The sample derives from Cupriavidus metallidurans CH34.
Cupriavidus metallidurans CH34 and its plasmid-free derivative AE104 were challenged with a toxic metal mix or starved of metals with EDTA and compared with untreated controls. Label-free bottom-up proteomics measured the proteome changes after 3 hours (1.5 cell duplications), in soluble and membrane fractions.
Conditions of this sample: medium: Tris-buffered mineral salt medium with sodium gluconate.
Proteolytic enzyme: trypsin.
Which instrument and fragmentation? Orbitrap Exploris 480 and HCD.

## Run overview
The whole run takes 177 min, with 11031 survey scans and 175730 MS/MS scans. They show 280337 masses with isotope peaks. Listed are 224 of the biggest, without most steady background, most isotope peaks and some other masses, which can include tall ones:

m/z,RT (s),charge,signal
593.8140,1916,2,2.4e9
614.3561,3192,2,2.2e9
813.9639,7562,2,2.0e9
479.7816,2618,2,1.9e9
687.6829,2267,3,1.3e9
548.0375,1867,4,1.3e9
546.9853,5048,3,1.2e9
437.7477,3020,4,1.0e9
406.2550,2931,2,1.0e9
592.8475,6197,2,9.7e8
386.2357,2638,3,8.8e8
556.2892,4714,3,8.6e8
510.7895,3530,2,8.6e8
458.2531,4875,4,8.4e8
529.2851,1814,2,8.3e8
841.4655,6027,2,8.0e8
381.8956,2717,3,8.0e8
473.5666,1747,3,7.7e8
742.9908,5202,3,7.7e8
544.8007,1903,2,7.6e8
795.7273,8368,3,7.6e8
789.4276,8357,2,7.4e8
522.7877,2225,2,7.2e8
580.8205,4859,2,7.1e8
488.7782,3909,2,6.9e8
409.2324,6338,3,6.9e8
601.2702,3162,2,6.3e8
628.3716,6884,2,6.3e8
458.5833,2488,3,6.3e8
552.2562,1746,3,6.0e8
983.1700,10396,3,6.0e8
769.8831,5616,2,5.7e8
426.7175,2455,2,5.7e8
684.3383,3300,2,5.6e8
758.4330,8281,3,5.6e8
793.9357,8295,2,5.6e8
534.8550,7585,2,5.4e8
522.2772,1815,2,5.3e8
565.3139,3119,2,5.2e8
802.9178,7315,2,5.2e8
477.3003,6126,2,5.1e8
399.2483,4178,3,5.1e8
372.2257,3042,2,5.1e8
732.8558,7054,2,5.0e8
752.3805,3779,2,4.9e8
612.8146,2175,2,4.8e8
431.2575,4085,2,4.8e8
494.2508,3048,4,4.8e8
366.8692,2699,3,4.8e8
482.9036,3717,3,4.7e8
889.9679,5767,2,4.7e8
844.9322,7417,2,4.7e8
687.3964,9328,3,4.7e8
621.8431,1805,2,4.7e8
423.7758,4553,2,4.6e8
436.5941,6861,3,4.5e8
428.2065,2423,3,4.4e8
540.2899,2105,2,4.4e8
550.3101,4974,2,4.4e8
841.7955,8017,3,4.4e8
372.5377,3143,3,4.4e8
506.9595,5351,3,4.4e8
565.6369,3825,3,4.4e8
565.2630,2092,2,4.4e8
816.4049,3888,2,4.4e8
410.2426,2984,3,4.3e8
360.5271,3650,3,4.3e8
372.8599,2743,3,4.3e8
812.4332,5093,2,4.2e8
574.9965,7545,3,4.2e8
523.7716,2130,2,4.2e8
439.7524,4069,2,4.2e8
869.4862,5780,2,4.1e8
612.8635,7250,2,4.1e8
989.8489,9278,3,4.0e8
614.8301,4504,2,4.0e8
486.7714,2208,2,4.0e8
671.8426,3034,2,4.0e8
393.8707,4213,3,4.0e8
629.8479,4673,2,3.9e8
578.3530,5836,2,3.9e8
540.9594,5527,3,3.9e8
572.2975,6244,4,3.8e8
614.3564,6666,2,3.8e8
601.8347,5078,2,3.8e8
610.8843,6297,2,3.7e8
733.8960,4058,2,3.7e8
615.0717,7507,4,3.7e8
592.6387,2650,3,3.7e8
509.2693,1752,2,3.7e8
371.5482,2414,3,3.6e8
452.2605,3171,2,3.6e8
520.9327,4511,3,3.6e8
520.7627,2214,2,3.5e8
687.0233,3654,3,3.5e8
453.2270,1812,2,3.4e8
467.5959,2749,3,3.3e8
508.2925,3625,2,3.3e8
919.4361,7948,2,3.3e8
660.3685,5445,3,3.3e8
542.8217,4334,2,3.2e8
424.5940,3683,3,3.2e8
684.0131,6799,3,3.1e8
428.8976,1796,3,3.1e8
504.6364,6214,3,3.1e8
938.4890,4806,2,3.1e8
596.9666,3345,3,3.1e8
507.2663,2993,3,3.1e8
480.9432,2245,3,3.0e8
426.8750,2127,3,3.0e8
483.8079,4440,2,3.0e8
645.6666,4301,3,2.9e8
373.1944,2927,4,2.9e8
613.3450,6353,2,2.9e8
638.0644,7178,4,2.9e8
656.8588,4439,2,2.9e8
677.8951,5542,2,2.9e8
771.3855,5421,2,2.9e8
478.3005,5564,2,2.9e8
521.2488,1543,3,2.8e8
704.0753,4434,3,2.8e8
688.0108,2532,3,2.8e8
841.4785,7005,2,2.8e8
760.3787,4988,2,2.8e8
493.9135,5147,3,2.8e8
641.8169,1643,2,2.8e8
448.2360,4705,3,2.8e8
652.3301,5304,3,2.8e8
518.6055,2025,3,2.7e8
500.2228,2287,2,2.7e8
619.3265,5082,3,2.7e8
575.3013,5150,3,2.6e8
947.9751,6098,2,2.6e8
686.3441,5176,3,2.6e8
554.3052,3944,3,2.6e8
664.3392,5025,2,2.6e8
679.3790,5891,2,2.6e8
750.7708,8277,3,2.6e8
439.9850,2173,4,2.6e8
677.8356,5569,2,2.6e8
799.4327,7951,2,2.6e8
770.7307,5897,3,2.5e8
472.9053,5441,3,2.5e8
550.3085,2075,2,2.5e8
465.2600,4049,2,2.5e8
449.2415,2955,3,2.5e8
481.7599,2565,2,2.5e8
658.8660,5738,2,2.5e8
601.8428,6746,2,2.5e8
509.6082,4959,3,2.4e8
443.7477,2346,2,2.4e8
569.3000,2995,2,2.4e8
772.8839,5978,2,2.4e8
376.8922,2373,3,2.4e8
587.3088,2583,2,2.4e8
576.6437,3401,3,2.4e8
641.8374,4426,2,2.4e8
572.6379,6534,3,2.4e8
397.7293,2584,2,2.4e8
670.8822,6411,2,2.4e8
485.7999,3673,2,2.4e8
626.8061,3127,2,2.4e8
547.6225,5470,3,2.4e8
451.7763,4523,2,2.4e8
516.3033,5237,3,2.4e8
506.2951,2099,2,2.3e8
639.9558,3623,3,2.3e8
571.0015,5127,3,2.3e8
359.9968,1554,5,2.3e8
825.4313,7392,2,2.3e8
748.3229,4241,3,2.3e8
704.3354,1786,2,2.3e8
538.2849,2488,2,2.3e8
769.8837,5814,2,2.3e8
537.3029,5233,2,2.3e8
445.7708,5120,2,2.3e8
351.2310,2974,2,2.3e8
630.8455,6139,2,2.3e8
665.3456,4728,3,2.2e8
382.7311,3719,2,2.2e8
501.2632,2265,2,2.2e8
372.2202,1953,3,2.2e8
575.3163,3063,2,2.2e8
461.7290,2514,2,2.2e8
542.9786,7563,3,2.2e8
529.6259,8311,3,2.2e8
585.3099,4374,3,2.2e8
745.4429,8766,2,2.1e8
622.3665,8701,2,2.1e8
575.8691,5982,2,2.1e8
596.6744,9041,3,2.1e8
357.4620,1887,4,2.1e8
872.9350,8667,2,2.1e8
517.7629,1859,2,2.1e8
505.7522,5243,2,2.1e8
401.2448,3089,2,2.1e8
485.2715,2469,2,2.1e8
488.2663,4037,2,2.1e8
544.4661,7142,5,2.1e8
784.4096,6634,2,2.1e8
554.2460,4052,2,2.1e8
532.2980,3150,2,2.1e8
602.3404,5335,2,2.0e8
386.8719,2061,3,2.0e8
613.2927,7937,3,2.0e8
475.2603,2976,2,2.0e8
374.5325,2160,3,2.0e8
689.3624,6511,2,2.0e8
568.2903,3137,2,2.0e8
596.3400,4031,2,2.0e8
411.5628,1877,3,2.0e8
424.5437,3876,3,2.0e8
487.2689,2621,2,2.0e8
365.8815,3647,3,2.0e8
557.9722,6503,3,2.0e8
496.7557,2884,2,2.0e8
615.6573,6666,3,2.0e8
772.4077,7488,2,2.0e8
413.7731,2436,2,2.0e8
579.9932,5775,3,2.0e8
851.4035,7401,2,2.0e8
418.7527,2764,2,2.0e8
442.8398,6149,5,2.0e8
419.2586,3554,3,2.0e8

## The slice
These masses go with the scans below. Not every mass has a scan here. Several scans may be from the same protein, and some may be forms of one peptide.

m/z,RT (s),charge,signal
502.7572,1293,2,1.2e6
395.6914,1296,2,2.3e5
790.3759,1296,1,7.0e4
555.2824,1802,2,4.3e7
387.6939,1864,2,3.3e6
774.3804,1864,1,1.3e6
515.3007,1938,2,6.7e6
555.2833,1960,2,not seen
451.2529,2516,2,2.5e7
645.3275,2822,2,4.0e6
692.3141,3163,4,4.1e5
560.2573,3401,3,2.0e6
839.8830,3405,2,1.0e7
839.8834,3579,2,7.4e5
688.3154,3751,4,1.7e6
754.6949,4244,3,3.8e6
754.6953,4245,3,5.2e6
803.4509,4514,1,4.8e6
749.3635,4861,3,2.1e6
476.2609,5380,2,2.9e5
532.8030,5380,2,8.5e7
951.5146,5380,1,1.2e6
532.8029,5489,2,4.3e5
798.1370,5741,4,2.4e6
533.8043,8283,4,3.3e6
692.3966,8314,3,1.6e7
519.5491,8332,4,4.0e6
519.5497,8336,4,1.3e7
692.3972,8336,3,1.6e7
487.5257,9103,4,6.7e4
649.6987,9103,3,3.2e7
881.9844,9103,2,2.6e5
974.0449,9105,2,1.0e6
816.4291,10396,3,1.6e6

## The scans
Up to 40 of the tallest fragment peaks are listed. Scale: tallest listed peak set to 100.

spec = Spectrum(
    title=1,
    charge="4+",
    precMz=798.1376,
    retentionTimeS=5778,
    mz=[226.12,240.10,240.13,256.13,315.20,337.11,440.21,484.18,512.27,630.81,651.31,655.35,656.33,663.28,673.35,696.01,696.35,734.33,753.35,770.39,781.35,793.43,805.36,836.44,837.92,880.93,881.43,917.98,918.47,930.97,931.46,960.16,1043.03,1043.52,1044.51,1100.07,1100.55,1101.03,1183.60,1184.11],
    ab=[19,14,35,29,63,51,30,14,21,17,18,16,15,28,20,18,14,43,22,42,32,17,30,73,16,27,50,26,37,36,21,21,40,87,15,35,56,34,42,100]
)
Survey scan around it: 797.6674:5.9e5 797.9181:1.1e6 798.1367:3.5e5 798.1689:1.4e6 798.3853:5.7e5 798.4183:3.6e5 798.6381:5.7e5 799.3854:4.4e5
Annotated peaks:
y7: 663.28
y8 +A: 734.33
y9 +A: 805.36
b14(2+): 836.44
b15(2+) +Y: 917.98
b17(2+) +YS: 1043.03
b22(3+): 881.43
b15(2+) iso1: 918.47
Hits:
- RLDVYSQQTRPLVDYYSNWAAN[Deamidated]GDASAK [low]
From: Adenylate kinase (adk, Q1LR08), if the peptide is right

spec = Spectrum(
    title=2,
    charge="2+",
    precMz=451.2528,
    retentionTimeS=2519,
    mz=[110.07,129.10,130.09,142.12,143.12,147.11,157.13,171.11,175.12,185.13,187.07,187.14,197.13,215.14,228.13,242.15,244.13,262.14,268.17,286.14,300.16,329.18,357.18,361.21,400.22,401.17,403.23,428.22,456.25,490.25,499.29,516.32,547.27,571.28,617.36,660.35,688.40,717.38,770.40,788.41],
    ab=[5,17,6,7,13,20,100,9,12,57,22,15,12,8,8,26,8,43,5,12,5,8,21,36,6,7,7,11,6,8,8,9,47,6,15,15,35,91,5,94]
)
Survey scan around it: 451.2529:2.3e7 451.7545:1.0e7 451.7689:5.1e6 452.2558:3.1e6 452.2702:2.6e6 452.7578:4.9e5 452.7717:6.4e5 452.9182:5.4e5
Annotated peaks:
y1 +K: 147.11
y2 +D: 262.14
y3 +V: 361.21
y4 +E: 490.25
y5 +G: 547.27
y6 +L: 660.35
y7 +G: 717.38
y8 +A: 788.41
b2 +IA: 185.13
b3 +G: 242.15
y1-H2O: 129.10
y1-NH3: 130.09
y2-H2O: 244.13
y8-H2O: 770.40
a2: 157.13
internal GL-CO: 143.12
internal GL: 171.11
internal GE: 187.07
internal GLG: 228.13
internal GEV: 286.14
internal LGE: 300.16
internal GLGE: 357.18
internal GEVD: 401.17
Hits:
- IAGLGEVDK [high]
From: Adenylate kinase (adk, Q1LR08)
Likely co-fragmented peptide: LTATLVER/2 at m/z 451.77, with y1 175.12, b2 215.14, y3 403.23, y4 516.32, y5 617.36, y6 688.40

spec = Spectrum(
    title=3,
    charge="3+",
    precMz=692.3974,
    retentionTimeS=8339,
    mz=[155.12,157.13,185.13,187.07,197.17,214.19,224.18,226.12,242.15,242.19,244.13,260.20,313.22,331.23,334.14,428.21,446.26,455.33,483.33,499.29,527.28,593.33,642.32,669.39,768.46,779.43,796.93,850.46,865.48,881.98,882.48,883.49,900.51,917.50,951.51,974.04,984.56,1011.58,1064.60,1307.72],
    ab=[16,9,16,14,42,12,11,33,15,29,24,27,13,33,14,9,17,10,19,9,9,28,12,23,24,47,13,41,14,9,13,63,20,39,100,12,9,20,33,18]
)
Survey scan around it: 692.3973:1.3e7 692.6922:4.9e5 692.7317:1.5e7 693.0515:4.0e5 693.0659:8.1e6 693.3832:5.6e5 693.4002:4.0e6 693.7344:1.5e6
Annotated peaks:
y2 +LK: 260.20
y3 +A: 331.23
y4 +D: 446.26
y5 +F: 593.33
y7 +SV: 779.43
y8 +A: 850.46
y9 +T: 951.51
y10 +I: 1064.60
y12 +DK: 1307.72
y15(2+) +GEV: 796.93
y17(2+) +GL: 881.98
y18(2+) +A: 917.50
y19(2+) +I: 974.04
b2 +KI: 242.19
b3 +A: 313.22
b5 +GL: 483.33
b7 +GE: 669.39
b8 +V: 768.46
b9 +D: 883.49
b10 +K: 1011.58
b2-H2O: 224.18
b9-H2O: 865.48
a2: 214.19
a5: 455.33
internal IA-CO: 157.13
internal IA: 185.13
internal GE: 187.07
internal IAG: 242.15
internal DK: 244.13
internal FDA: 334.14
y17(2+) iso1: 882.48
Hits:
- KIAGLGEVDKITASVFDALK [high]
From: Adenylate kinase (adk, Q1LR08)

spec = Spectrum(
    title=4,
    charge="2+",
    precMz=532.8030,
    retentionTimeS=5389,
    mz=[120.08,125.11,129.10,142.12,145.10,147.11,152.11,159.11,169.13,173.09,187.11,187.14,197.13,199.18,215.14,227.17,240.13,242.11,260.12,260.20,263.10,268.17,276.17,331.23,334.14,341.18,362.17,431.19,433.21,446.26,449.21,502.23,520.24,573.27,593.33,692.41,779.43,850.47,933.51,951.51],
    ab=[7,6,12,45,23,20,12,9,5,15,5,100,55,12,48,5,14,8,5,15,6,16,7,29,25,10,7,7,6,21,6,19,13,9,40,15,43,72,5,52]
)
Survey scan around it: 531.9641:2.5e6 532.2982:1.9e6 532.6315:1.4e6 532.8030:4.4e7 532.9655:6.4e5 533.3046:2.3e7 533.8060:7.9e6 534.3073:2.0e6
Relative to scan 3, the neutral mass is about 1010.58 Da lighter. The peaks in common include that scan's y2, y3, y4, y5, y7, y8 and y9.
Annotated peaks:
y1 +K: 147.11
y2 +L: 260.20
y3 +A: 331.23
y4 +D: 446.26
y5 +F: 593.33
y7 +SV: 779.43
y8 +A: 850.47
y9 +T: 951.51
b2 +IT: 215.14
y1-H2O: 129.10
y9-H2O: 933.51
b2-H2O: 197.13
b3-H2O: 268.17
a2: 187.14
internal TA-CO: 145.10
internal TA: 173.09
internal TAS-H2O: 242.11
internal TAS: 260.12
internal FD: 263.10
internal FDA: 334.14
internal VFD: 362.17
internal VFDA: 433.21
internal SVFD: 449.21
F immonium: 120.08
Hits:
- ITASVFDALK [high]
From: Adenylate kinase (adk, Q1LR08)

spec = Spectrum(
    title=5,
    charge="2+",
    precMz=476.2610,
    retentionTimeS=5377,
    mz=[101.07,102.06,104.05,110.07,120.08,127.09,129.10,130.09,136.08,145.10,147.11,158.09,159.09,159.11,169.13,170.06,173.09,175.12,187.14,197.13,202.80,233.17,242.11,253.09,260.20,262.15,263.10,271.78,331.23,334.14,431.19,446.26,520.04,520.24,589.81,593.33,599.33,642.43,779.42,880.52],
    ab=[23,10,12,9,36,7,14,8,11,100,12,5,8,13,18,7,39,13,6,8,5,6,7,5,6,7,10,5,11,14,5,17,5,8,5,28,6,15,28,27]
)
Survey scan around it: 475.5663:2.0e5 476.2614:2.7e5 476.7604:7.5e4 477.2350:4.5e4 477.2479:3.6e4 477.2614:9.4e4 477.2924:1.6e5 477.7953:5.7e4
Compared with scan 4, the neutral mass is about 113.08 Da lighter. The two peak together, so the shorter may have broken off the longer in the ion source. Recurring here: that scan's y1, y2, y3, y4, y5 and y7.
Annotated peaks:
y1 +K: 147.11
y2 +L: 260.20
y3 +A: 331.23
y4 +D: 446.26
y5 +F: 593.33
y7 +SV: 779.42
b2 +TA: 173.09
y1-H2O: 129.10
y1-NH3: 130.09
b3-H2O: 242.11
a2: 145.10
internal FD: 263.10
internal FDA: 334.14
F immonium: 120.08
Hits:
- TASVFDALK [high]
From: Adenylate kinase (adk, Q1LR08)

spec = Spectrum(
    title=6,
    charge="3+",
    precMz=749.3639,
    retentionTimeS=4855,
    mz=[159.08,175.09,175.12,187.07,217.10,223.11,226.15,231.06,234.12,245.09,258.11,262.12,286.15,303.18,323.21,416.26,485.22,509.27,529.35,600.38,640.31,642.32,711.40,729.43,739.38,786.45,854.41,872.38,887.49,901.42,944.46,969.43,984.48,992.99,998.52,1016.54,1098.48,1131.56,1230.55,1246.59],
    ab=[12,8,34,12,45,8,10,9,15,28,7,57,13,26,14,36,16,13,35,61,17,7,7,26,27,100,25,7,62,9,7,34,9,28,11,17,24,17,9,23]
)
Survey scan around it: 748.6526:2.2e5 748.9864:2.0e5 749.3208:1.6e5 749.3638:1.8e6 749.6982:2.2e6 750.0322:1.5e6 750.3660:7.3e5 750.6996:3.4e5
Annotated peaks:
y1 +R: 175.12
y2 +Q: 303.18
y3 +I: 416.26
y4 +L: 529.35
y5 +A: 600.38
y6 +E: 729.43
y7 +G: 786.45
y8 +T: 887.49
y9 +E: 1016.54
y10 +D: 1131.56
y11 +D: 1246.59
y17(2+): 944.46
y18(2+) +P: 992.99
b2 +FN: 262.12
b8: 901.42
b11 +VDD: 1230.55
y2-NH3: 286.15
y9-H2O: 998.52
y18-NH3(2+): 984.48
b2-NH3: 245.09
a2: 234.12
internal TG: 159.08
internal AD: 187.07
internal PK: 226.15
internal DD: 231.06
internal GEA: 258.11
internal PPK: 323.21
internal PPKAD: 509.27
internal PPKADM: 640.31
internal PKADMV: 642.32
Hits:
- FNPPKADMVDDETGEALIQR [high]
From: Adenylate kinase (adk, Q1LR08)

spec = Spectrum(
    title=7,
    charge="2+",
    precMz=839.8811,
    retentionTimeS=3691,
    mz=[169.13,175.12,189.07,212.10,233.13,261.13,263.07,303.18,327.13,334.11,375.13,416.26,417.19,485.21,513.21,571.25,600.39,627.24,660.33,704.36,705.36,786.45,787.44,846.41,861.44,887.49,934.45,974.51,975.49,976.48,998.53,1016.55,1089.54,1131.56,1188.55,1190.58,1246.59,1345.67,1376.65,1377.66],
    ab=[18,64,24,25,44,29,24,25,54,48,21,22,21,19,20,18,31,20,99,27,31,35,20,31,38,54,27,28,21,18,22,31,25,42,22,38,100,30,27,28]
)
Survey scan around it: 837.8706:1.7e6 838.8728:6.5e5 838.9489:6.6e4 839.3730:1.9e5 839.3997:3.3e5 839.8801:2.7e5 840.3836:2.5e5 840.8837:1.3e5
Compared with scan 6, the neutral mass is about 567.32 Da lighter. Shared peaks include that scan's y2, y3, y5, y7, y8, y9, y10 and y11. Moved by the same mass: scan 6's b8 to 334.11 (b3 here).
Annotated peaks:
y1 +R: 175.12
y2 +Q: 303.18
y3 +I: 416.26
y5 +AL: 600.39
y7 +GE: 786.45
y8 +T: 887.49
y9 +E: 1016.55
y10 +D: 1131.56
y11 +D: 1246.59
y12 +V: 1345.67
b3 +ADM[Oxidation]: 334.11
y9-H2O: 998.53
Hits:
- ADM[Oxidation]VDDETGEALIQR [high]
From: Adenylate kinase (adk, Q1LR08)

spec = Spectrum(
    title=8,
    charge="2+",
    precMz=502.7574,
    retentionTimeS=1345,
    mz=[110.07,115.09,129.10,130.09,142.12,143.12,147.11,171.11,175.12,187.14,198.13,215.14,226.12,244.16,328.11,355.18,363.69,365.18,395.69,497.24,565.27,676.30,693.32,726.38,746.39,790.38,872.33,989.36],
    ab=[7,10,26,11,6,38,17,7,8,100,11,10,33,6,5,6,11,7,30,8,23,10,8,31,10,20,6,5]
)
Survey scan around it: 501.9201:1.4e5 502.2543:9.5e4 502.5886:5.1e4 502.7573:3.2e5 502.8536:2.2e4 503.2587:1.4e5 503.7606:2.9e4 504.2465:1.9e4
Annotated peaks:
y1 +K: 147.11
y3 +AM[Oxidation]: 365.18
y5 +AE: 565.27
y6 +Q: 693.32
y7 +P: 790.38
y7(2+): 395.69
b2 +TI: 215.14
y1-H2O: 129.10
y1-NH3: 130.09
y6-NH3: 676.30
y7-CH4SO: 726.38
y7-CH4SO(2+): 363.69
a2: 187.14
internal PQ-CO: 198.13
internal PQ: 226.12
Hits:
- TIPQAEAM[Oxidation]K [high]
From: Adenylate kinase (adk, Q1LR08)

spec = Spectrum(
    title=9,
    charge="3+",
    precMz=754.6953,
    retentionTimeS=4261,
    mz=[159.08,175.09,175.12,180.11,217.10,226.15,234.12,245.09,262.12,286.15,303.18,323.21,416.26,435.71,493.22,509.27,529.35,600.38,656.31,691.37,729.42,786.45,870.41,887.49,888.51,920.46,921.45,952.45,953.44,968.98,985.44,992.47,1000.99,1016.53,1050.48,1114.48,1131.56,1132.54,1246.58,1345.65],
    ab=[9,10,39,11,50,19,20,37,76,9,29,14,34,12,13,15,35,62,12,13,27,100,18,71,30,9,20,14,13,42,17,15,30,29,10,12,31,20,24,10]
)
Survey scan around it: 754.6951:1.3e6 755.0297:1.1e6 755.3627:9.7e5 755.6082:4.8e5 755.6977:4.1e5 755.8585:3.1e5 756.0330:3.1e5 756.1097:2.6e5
Compared with scan 6, this peptide measures about 15.99 Da heavier. Recurring here: scan 6's y4, y5, y6, y7, y8, y9, y10 and y11. Shifted by that mass, divided by the ion's charge: that scan's y17(2+) to 952.45, y18(2+) to 1000.99.
Annotated peaks:
y1 +R: 175.12
y2 +Q: 303.18
y3 +I: 416.26
y4 +L: 529.35
y5 +A: 600.38
y6 +E: 729.42
y7 +G: 786.45
y8 +T: 887.49
y9 +E: 1016.53
y10 +D: 1131.56
y11 +D: 1246.58
y12 +V: 1345.65
y17(2+): 952.45
y18(2+) +P: 1000.99
b2 +FN: 262.12
y2-NH3: 286.15
y17-CH4SO(2+): 920.46
y18-CH4SO(2+): 968.98
y18-NH3(2+): 992.47
b2-NH3: 245.09
b10-NH3: 1114.48
a2: 234.12
internal TG: 159.08
internal PK: 226.15
internal PPK: 323.21
internal PPKAD: 509.27
internal PPKADM[Oxidation]: 656.31
Hits:
- FNPPKADM[Oxidation]VDDETGEALIQR [high]
From: Adenylate kinase (adk, Q1LR08)

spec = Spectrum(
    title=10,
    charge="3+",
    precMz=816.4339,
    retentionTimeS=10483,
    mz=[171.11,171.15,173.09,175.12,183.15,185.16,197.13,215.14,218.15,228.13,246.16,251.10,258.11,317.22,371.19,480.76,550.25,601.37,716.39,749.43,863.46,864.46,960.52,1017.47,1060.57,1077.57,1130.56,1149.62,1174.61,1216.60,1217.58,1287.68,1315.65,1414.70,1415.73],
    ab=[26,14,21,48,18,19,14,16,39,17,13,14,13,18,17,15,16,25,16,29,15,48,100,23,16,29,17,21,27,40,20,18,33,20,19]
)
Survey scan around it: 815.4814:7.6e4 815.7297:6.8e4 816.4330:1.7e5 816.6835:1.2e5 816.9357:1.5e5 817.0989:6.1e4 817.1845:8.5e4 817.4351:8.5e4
Annotated peaks:
y1 +R: 175.12
y5: 601.37
y6 +D: 716.39
y7 +F: 863.46
y8 +P: 960.52
y8(2+): 480.76
y10 +DV: 1174.61
y11 +I: 1287.68
b3 +EAG: 258.11
a2: 173.09
internal AGV: 228.13
Hits:
- EAGVAIDYVLEIDVPFDAIIER [fairly high]
From: Adenylate kinase (adk, Q1LR08)

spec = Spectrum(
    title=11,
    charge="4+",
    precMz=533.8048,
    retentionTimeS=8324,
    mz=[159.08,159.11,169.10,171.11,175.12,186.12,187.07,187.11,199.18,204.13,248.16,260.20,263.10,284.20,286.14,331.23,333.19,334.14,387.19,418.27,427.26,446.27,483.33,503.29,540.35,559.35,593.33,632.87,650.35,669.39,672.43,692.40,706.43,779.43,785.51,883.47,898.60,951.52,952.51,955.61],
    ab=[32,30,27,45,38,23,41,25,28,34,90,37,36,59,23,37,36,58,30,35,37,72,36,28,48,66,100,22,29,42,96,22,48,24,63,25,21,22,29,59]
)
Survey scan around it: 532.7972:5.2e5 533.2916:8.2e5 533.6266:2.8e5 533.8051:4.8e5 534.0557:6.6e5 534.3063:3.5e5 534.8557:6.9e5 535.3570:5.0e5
Annotated peaks: none made
Hits: unidentified

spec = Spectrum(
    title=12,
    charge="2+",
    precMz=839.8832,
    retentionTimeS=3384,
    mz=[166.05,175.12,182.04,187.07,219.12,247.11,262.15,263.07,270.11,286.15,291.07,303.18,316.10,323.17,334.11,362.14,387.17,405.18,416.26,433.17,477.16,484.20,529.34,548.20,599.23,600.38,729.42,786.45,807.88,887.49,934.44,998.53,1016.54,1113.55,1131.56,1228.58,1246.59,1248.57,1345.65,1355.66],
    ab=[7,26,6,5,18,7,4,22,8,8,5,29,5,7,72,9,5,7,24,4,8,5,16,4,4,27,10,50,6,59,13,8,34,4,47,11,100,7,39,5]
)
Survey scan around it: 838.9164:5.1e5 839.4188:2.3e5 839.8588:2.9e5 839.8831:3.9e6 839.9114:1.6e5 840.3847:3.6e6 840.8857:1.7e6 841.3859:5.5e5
Same precursor as scan 7, but 5 min earlier. Recurring here: scan 7's y3, y5, y7, y8, y9, y10, y11 and y12.
Annotated peaks:
y1 +R: 175.12
y2 +Q: 303.18
y3 +I: 416.26
y4 +L: 529.34
y5 +A: 600.38
y6 +E: 729.42
y7 +G: 786.45
y8 +T: 887.49
y9 +E: 1016.54
y10 +D: 1131.56
y11 +D: 1246.59
y12 +V: 1345.65
b2 +AD: 187.07
b3 +M[Oxidation]: 334.11
b4 +V: 433.17
b5 +D: 548.20
y2-NH3: 286.15
y9-H2O: 998.53
y10-H2O: 1113.55
y11-H2O: 1228.58
b3-CH4SO: 270.11
b3-H2O: 316.10
b5-CH4SO: 484.20
b6-CH4SO: 599.23
a4: 405.18
prec-CH4SO(2+): 807.88
internal M[Oxidation]V-CO: 219.12
internal M[Oxidation]V: 247.11
internal DM[Oxidation]: 263.07
internal DM[Oxidation]V: 362.14
internal DM[Oxidation]VD: 477.16
Hits:
- ADM[Oxidation]VDDETGEALIQR [high]
From: Adenylate kinase (adk, Q1LR08)

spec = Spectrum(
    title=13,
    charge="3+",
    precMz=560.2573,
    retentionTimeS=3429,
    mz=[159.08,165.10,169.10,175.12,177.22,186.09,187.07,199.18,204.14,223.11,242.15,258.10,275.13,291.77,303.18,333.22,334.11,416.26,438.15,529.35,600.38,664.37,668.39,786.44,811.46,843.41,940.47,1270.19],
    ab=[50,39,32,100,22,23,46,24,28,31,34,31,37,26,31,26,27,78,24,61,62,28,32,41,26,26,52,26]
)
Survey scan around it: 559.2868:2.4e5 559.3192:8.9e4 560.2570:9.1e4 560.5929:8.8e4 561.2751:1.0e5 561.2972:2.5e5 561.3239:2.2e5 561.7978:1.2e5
Same neutral mass as scan 12, in a different charge state. Recurring here: that scan's b2, b3, y1, y2, y3, y4, y5 and y7.
Annotated peaks:
y1 +R: 175.12
y2 +Q: 303.18
y3 +I: 416.26
y4 +L: 529.35
y5 +A: 600.38
y7 +GE: 786.44
b2 +AD: 187.07
b3 +M[Oxidation]: 334.11
a2: 159.08
internal IQ: 242.15
Hits:
- ADM[Oxidation]VDDETGEALIQR [high]
From: Adenylate kinase (adk, Q1LR08)

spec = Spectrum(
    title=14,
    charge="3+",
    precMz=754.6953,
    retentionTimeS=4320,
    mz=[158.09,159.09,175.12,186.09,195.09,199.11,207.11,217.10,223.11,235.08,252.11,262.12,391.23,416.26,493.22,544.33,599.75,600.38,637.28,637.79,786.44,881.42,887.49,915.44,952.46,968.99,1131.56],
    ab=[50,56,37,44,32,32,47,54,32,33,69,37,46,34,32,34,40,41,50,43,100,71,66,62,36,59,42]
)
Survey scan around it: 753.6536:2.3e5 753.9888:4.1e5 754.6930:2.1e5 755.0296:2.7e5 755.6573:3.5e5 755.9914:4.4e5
Same precursor as scan 9. Recurring here: scan 9's b2, y1, y3, y5, y7, y8, y10 and y17(2+).
Annotated peaks:
y1 +R: 175.12
y3 +IQ: 416.26
y5 +AL: 600.38
y7 +GE: 786.44
y8 +T: 887.49
y10 +DE: 1131.56
y17(2+): 952.46
b2 +FN: 262.12
y1-NH3: 158.09
Hits:
- FNPPKADM[Oxidation]VDDETGEALIQR [fairly high]
From: Adenylate kinase (adk, Q1LR08)

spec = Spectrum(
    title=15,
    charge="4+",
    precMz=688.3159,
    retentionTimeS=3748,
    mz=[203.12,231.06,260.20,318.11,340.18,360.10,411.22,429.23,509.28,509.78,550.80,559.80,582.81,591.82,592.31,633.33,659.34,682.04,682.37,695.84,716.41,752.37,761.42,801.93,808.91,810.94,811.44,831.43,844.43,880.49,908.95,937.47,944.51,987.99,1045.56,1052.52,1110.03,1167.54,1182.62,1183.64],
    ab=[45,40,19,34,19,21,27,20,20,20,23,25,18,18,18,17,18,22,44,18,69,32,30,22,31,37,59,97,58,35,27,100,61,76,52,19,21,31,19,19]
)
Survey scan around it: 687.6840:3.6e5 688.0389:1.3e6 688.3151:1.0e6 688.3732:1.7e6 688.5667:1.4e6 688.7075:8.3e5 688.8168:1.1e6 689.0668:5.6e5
Annotated peaks:
y5: 633.33
y6 +K: 761.42
y11(2+): 695.84
y12(2+) +I: 752.37
y13(2+) +L: 808.91
y14(2+) +A: 844.43
y15(2+) +E: 908.95
y16(2+) +G: 937.47
y17(2+) +T: 987.99
y18(2+) +E: 1052.52
y19(2+) +D: 1110.03
y20(2+) +D: 1167.54
b3 +ADM: 318.11
internal DDE: 360.10
Hits:
- ADMVDDETGEALIQRDDDKEETVR [high]
From: Adenylate kinase (adk, Q1LR08)

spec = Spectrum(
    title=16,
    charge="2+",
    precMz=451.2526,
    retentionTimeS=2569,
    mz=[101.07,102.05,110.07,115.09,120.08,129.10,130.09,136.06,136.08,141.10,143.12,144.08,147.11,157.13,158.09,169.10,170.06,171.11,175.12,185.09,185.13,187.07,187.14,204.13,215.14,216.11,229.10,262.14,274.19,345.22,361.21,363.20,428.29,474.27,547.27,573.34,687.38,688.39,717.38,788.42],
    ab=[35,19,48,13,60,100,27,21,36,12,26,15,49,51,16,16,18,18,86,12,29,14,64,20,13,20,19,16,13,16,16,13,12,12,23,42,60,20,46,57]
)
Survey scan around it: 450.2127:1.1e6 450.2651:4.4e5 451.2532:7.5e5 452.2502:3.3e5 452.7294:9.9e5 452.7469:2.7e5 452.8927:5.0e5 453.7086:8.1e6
Same precursor as scan 2. Shared peaks include scan 2's b2, y1, y2, y3, y5, y7 and y8.
Annotated peaks:
y1 +K: 147.11
y2 +D: 262.14
y3 +V: 361.21
y5 +GE: 547.27
y7 +GL: 717.38
y8 +A: 788.42
b2 +IA: 185.13
y1-H2O: 129.10
y1-NH3: 130.09
a2: 157.13
E immonium: 102.05
Hits:
- IAGLGEVDK [high]
From: Adenylate kinase (adk, Q1LR08)

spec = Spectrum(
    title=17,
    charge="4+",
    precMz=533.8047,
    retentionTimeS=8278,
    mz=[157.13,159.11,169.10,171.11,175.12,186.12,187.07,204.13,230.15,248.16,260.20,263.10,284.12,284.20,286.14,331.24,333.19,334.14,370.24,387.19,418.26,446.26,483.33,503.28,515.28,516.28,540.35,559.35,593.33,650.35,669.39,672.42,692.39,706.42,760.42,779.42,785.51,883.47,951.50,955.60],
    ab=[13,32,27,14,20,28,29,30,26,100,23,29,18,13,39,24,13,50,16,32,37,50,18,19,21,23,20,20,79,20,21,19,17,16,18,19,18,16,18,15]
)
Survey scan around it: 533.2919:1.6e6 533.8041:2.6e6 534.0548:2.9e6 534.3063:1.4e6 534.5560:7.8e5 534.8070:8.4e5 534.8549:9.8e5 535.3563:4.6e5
Relative to scan 3, the neutral mass is about 57.02 Da heavier. Recurring here: that scan's b5, b7, y2, y3, y4, y5, y7 and y9. Shifted by that mass: scan 3's b3 to 370.24 (b4 here).
Annotated peaks:
y2 +LK: 260.20
y3 +A: 331.24
y4 +D: 446.26
y5 +F: 593.33
y6 +V: 692.39
y7 +S: 779.42
y9 +TA: 951.50
b4: 370.24
b5 +L: 483.33
b6 +G: 540.35
b7 +E: 669.39
internal GEV: 286.14
internal FDA: 334.14
internal DK[Carbamidomethyl]IT: 515.28
Hits:
- KIAGLGEVDK[Carbamidomethyl]ITASVFDALK [medium]
From: Adenylate kinase (adk, Q1LR08), if the peptide is right

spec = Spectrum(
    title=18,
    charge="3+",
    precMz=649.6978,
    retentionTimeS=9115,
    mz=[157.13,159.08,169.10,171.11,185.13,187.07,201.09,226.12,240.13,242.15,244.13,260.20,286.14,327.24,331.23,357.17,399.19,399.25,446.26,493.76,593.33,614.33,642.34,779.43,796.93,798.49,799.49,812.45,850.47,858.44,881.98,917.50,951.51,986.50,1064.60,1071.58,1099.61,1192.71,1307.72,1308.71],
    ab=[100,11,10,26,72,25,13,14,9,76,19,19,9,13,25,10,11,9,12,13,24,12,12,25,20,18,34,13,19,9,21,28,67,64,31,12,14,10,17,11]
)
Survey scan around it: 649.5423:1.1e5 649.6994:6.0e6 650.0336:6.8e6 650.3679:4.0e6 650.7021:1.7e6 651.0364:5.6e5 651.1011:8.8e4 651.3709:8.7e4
Against scan 3, the neutral mass is about 128.10 Da lighter. Recurring here: scan 3's y7, y8, y9, y10, y12, y15(2+), y17(2+) and y18(2+). Shifted by that mass: that scan's b3 to 185.13 (b2 here).
Annotated peaks:
y2 +LK: 260.20
y3 +A: 331.23
y4 +D: 446.26
y5 +F: 593.33
y7 +SV: 779.43
y8 +A: 850.47
y9 +T: 951.51
y10 +I: 1064.60
y11 +K: 1192.71
y12 +D: 1307.72
y15(2+) +GEV: 796.93
y17(2+) +GL: 881.98
y18(2+) +A: 917.50
b2 +IA: 185.13
b3 +G: 242.15
a2: 157.13
internal AS: 159.08
internal GL: 171.11
internal GE: 187.07
internal DK: 244.13
internal GEV: 286.14
Hits:
- IAGLGEVDKITASVFDALK [high]
From: Adenylate kinase (adk, Q1LR08)

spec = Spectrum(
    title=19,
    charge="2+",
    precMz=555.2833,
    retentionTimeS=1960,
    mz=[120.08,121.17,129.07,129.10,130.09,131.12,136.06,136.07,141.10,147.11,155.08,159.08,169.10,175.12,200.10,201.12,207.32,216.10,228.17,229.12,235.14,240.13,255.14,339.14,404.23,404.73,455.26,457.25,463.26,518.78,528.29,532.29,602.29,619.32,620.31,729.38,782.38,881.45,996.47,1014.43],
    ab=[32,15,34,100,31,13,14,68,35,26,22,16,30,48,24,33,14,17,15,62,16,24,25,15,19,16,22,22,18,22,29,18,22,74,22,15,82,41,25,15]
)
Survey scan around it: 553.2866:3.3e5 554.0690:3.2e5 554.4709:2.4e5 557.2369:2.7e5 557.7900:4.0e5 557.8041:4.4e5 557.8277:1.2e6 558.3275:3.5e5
Annotated peaks:
y1 +R: 175.12
y3 +QT: 404.23
y4 +Q: 532.29
y5 +S: 619.32
y6 +Y: 782.38
y7 +V: 881.45
y8 +D: 996.47
b2 +LD: 229.12
y5-NH3: 602.29
a2: 201.12
internal SQ: 216.10
Y immonium: 136.07
Hits:
- LDVYSQQTR [high]
From: Adenylate kinase (adk, Q1LR08)

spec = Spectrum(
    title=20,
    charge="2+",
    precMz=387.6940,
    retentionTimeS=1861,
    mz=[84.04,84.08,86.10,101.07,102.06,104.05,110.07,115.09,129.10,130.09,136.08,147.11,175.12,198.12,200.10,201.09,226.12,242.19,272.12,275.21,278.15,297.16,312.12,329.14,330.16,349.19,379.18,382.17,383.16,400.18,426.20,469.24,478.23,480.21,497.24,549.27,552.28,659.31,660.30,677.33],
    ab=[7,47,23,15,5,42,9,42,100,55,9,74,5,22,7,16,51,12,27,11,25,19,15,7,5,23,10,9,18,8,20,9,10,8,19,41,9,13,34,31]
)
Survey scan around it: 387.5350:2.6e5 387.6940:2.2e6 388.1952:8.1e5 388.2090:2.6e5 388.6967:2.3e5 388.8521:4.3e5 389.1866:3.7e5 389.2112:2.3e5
Annotated peaks:
y1 +K: 147.11
y2 +M: 278.15
y3 +A: 349.19
y4 +E: 478.23
y5 +A: 549.27
y6 +Q: 677.33
b2 +PQ: 226.12
b3 +A: 297.16
b4 +E: 426.20
b5 +A: 497.24
y1-H2O: 129.10
y1-NH3: 130.09
y6-H2O: 659.31
y6-NH3: 660.30
y6-H2O(2+): 330.16
b5-NH3: 480.21
a2: 198.12
a5: 469.24
prec-NH3(2+): 379.18
internal QA: 200.10
internal AE: 201.09
internal AEA: 272.12
internal QAE: 329.14
internal QAEA: 400.18
E-H2O immonium: 84.04
K-NH3 immonium: 84.08
Q immonium: 101.07
E immonium: 102.06
M immonium: 104.05
Hits:
- PQAEAMK [high]
From: Adenylate kinase (adk, Q1LR08)

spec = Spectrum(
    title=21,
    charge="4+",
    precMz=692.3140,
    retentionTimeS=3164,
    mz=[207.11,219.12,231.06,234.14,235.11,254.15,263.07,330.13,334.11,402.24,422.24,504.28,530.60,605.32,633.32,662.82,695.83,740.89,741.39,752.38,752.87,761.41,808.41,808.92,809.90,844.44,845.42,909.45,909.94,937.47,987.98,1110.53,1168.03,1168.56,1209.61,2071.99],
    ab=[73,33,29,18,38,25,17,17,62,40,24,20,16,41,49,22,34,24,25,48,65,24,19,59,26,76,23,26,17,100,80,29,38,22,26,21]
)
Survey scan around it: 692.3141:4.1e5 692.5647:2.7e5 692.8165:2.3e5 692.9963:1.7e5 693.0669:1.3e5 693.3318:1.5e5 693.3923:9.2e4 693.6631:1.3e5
Against scan 15, the neutral mass is about 15.99 Da heavier. The peaks in common include that scan's y5, y6, y11(2+), y12(2+), y13(2+), y14(2+), y16(2+) and y17(2+). Shifted by that mass: that scan's b3 to 334.11.
Annotated peaks:
y4: 504.28
y5 +E: 633.32
y6 +K: 761.41
y11(2+): 695.83
y12(2+) +I: 752.38
y13(2+) +L: 808.92
y14(2+) +A: 844.44
y16(2+) +GE: 937.47
y17(2+) +T: 987.98
b3 +ADM[Oxidation]: 334.11
internal DD: 231.06
internal DM[Oxidation]: 263.07
internal VDD: 330.13
y12(2+) iso1: 752.87
Hits:
- ADM[Oxidation]VDDETGEALIQRDDDKEETVR [fairly high]
From: Adenylate kinase (adk, Q1LR08)

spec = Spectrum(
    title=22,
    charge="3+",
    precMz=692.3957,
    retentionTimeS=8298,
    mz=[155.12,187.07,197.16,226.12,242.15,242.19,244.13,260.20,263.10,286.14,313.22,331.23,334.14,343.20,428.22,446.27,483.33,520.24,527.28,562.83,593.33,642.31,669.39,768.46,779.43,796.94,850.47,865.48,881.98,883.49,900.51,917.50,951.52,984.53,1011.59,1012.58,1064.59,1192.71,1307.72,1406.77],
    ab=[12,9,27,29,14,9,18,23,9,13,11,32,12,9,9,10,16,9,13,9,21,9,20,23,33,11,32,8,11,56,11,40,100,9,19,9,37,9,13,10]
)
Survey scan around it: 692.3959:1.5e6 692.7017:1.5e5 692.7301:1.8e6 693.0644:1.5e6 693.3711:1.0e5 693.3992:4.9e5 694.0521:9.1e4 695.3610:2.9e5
The same precursor as scan 3. Recurring here: scan 3's y7, y8, y9, y10, y12, y15(2+), y17(2+) and y18(2+).
Annotated peaks:
y2 +LK: 260.20
y3 +A: 331.23
y4 +D: 446.27
y5 +F: 593.33
y7 +SV: 779.43
y8 +A: 850.47
y9 +T: 951.52
y10 +I: 1064.59
y11 +K: 1192.71
y12 +D: 1307.72
y13 +V: 1406.77
y15(2+) +GE: 796.94
y17(2+) +GL: 881.98
y18(2+) +A: 917.50
b2 +KI: 242.19
b3 +A: 313.22
b5 +GL: 483.33
b7 +GE: 669.39
b8 +V: 768.46
b9 +D: 883.49
b10 +K: 1011.59
b11(2+) +I: 562.83
b9-H2O: 865.48
internal GE: 187.07
internal IAG: 242.15
internal DK: 244.13
internal FD: 263.10
internal GEV: 286.14
internal FDA: 334.14
internal VDK: 343.20
Hits:
- KIAGLGEVDKITASVFDALK [high]
From: Adenylate kinase (adk, Q1LR08)

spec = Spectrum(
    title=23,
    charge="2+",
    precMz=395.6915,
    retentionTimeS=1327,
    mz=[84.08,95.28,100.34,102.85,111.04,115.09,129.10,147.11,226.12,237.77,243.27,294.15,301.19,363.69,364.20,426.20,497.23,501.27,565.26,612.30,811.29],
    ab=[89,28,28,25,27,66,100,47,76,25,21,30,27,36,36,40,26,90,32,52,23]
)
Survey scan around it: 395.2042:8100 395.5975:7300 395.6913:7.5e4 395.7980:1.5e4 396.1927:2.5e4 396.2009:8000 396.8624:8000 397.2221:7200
Relative to scan 20, the neutral mass is about 16.00 Da heavier. Shared peaks include that scan's b2, b4, b5 and y1. Shifted by that mass: that scan's y2 to 294.15, y5 to 565.26.
Annotated peaks:
y1 +K: 147.11
y2 +M[Oxidation]: 294.15
y5 +AEA: 565.26
b2 +PQ: 226.12
b4 +AE: 426.20
b5 +A: 497.23
y1-H2O: 129.10
y3-CH4SO: 301.19
y5-CH4SO: 501.27
prec-CH4SO(2+): 363.69
K-NH3 immonium: 84.08
Hits:
- PQAEAM[Oxidation]K [high]
From: Adenylate kinase (adk, Q1LR08)

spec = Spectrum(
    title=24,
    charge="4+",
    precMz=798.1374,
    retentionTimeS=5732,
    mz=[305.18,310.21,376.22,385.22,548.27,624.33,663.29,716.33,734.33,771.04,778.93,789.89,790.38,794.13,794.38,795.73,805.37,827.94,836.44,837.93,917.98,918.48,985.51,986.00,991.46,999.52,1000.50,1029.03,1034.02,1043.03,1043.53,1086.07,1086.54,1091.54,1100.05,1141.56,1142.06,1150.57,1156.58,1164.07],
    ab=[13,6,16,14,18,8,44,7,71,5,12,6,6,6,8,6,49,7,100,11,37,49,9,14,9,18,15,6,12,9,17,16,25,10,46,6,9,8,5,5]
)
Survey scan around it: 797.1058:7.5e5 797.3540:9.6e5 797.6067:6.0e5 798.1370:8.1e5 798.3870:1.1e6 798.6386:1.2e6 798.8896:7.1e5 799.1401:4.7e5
Annotated peaks:
y3 +SAK: 305.18
y4 +A: 376.22
y6 +GD: 548.27
y7 +N[Deamidated]: 663.29
y8 +A: 734.33
y9 +A: 805.37
y10 +W: 991.46
b3 +RLD: 385.22
b9: 1091.54
b10(2+) +R: 624.33
b13(2+) +PLV: 778.93
b14(2+) +D: 836.44
b15(2+) +Y: 917.98
b16(2+) +Y: 999.52
b17(2+) +S: 1043.03
b18(2+) +N: 1100.05
b19(3+) +W: 795.73
b14-NH3(2+): 827.94
b17-H2O(2+): 1034.02
internal PLV: 310.21
b15(2+) iso1: 918.48
b17(2+) iso1: 1043.53
Hits:
- RLDVYSQQTRPLVDYYSNWAAN[Deamidated]GDASAK [high]
From: Adenylate kinase (adk, Q1LR08)

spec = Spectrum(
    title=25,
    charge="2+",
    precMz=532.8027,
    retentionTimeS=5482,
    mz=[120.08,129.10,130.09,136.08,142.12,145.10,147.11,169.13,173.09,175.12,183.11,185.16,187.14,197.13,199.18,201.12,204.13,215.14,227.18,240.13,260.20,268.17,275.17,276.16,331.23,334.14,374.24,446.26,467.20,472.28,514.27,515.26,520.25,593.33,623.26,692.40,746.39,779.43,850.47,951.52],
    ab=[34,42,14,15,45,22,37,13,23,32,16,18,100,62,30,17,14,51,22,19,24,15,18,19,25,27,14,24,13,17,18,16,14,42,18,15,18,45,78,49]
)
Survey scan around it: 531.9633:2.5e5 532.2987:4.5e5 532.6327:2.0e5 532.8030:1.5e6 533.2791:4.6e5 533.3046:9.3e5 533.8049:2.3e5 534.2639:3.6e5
Same precursor as scan 4, but 2 min later. Recurring here: scan 4's y1, y2, y3, y4, y5, y7, y8 and y9.
Annotated peaks:
y1 +K: 147.11
y2 +L: 260.20
y3 +A: 331.23
y4 +D: 446.26
y5 +F: 593.33
y6 +V: 692.40
y7 +S: 779.43
y8 +A: 850.47
y9 +T: 951.52
b2 +IT: 215.14
b5 +ASV: 472.28
y1-H2O: 129.10
y1-NH3: 130.09
b2-H2O: 197.13
b3-H2O: 268.17
a2: 187.14
internal TA-CO: 145.10
internal TA: 173.09
internal FDA: 334.14
F immonium: 120.08
Hits:
- ITASVFDALK [high]
From: Adenylate kinase (adk, Q1LR08)

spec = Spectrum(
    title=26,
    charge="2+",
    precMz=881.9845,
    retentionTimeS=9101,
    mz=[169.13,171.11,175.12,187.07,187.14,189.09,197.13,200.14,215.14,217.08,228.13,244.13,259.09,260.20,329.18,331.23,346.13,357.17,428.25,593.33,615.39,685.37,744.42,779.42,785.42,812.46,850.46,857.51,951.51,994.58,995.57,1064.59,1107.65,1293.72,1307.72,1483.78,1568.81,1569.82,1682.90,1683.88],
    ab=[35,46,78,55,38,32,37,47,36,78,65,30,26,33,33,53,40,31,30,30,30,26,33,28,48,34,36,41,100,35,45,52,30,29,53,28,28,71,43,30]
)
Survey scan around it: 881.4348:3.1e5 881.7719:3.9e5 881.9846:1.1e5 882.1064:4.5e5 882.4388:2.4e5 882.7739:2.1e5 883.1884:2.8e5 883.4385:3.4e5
Against scan 18, this peptide measures about 184.12 Da lighter. The two peak together, so the shorter may have broken off the longer in the ion source. Shared peaks include scan 18's y2, y3, y5, y7, y8, y9, y10 and y12.
Annotated peaks:
y2 +LK: 260.20
y3 +A: 331.23
y5 +FD: 593.33
y7 +SV: 779.42
y8 +A: 850.46
y9 +T: 951.51
y10 +I: 1064.59
y12 +DK: 1307.72
b2 +GL: 171.11
b3 +G: 228.13
b4 +E: 357.17
b8: 812.46
y4-H2O: 428.25
a3: 200.14
a4: 329.18
Hits:
- GLGEVDKITASVFDALK [high]
From: Adenylate kinase (adk, Q1LR08)

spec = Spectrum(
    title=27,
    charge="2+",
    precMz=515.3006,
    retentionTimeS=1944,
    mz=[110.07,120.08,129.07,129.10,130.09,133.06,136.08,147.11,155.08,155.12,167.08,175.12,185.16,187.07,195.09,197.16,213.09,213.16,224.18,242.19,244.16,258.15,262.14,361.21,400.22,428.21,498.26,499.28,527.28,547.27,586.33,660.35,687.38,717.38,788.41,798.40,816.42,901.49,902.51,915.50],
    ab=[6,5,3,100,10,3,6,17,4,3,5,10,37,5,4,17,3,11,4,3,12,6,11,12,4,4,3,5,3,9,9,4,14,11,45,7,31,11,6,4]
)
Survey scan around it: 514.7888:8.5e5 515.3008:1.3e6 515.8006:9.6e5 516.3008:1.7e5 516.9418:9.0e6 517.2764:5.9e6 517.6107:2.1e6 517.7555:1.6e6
Relative to scan 2, the neutral mass is about 128.10 Da heavier. Shared peaks include scan 2's y1, y2, y3, y5, y6, y7 and y8.
Annotated peaks:
y1 +K: 147.11
y2 +D: 262.14
y3 +V: 361.21
y5 +GE: 547.27
y6 +L: 660.35
y7 +G: 717.38
y8 +A: 788.41
y9 +I: 901.49
b2 +KI: 242.19
y1-H2O: 129.10
y1-NH3: 130.09
b2-H2O: 224.18
Hits:
- KIAGLGEVDK [high]
From: Adenylate kinase (adk, Q1LR08)

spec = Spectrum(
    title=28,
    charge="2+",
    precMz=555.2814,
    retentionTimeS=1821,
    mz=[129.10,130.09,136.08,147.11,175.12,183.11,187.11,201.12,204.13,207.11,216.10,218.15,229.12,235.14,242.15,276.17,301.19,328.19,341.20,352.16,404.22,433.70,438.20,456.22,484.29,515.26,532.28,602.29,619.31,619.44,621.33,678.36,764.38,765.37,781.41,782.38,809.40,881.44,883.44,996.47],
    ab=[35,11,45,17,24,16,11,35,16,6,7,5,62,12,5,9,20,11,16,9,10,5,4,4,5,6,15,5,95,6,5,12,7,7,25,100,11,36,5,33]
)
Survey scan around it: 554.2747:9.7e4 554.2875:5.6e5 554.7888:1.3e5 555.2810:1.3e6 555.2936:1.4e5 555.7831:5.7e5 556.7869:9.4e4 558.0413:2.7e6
Same precursor as scan 19, but 2 min earlier. Shared peaks include that scan's b2, y1, y3, y4, y5, y6, y7 and y8.
Annotated peaks:
y1 +R: 175.12
y2 +T: 276.17
y3 +Q: 404.22
y4 +Q: 532.28
y5 +S: 619.31
y6 +Y: 782.38
y7 +V: 881.44
y8 +D: 996.47
b2 +LD: 229.12
b3 +V: 328.19
y4-NH3: 515.26
y5-NH3: 602.29
a2: 201.12
internal SQ: 216.10
Y immonium: 136.08
Hits:
- LDVYSQQTR [high]
From: Adenylate kinase (adk, Q1LR08)

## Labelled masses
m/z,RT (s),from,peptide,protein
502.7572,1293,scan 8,TIPQAEAM[Oxidation]K,adk
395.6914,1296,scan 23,PQAEAM[Oxidation]K,adk
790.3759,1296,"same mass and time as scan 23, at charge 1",PQAEAM[Oxidation]K,adk
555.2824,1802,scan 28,LDVYSQQTR,adk
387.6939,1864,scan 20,PQAEAMK,adk
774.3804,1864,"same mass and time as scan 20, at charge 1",PQAEAMK,adk
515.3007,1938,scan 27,KIAGLGEVDK,adk
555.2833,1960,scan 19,LDVYSQQTR,adk
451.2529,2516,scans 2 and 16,IAGLGEVDK,adk
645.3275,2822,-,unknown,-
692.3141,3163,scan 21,ADM[Oxidation]VDDETGEALIQRDDDKEETVR,adk
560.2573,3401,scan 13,ADM[Oxidation]VDDETGEALIQR,adk
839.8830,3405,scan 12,ADM[Oxidation]VDDETGEALIQR,adk
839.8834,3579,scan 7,ADM[Oxidation]VDDETGEALIQR,adk
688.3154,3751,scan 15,ADMVDDETGEALIQRDDDKEETVR,adk
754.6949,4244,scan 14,FNPPKADM[Oxidation]VDDETGEALIQR,adk
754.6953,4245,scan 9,FNPPKADM[Oxidation]VDDETGEALIQR,adk
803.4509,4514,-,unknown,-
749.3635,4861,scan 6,FNPPKADMVDDETGEALIQR,adk
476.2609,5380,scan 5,TASVFDALK,adk
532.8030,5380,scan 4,ITASVFDALK,adk
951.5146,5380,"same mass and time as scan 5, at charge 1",TASVFDALK,adk
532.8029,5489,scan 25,ITASVFDALK,adk
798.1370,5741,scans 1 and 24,RLDVYSQQTRPLVDYYSNWAAN[Deamidated]GDASAK,adk
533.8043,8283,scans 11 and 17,KIAGLGEVDK[Carbamidomethyl]ITASVFDALK (uncertain),"adk, if the peptide is right"
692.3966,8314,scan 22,KIAGLGEVDKITASVFDALK,adk
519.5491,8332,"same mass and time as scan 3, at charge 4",KIAGLGEVDKITASVFDALK,adk
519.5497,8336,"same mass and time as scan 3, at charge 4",KIAGLGEVDKITASVFDALK,adk
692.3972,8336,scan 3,KIAGLGEVDKITASVFDALK,adk
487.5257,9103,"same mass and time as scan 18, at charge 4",IAGLGEVDKITASVFDALK,adk
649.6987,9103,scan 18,IAGLGEVDKITASVFDALK,adk
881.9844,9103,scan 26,GLGEVDKITASVFDALK,adk
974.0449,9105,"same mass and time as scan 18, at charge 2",IAGLGEVDKITASVFDALK,adk
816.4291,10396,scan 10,EAGVAIDYVLEIDVPFDAIIER,adk

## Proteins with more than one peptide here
- Scans 2, 3, 4, 5, 6, 7, 8, 9, 10, 12, 13, 14, 15, 16, 18, 19, 20, 21, 22, 23, 24, 25, 26, 27 and 28: 15 peptides of Adenylate kinase (adk, Q1LR08). These scans cover residues 89-119, 137-165, 167-194 and 202-221 of its 221 residues. Scans 1 and 17 may belong here too.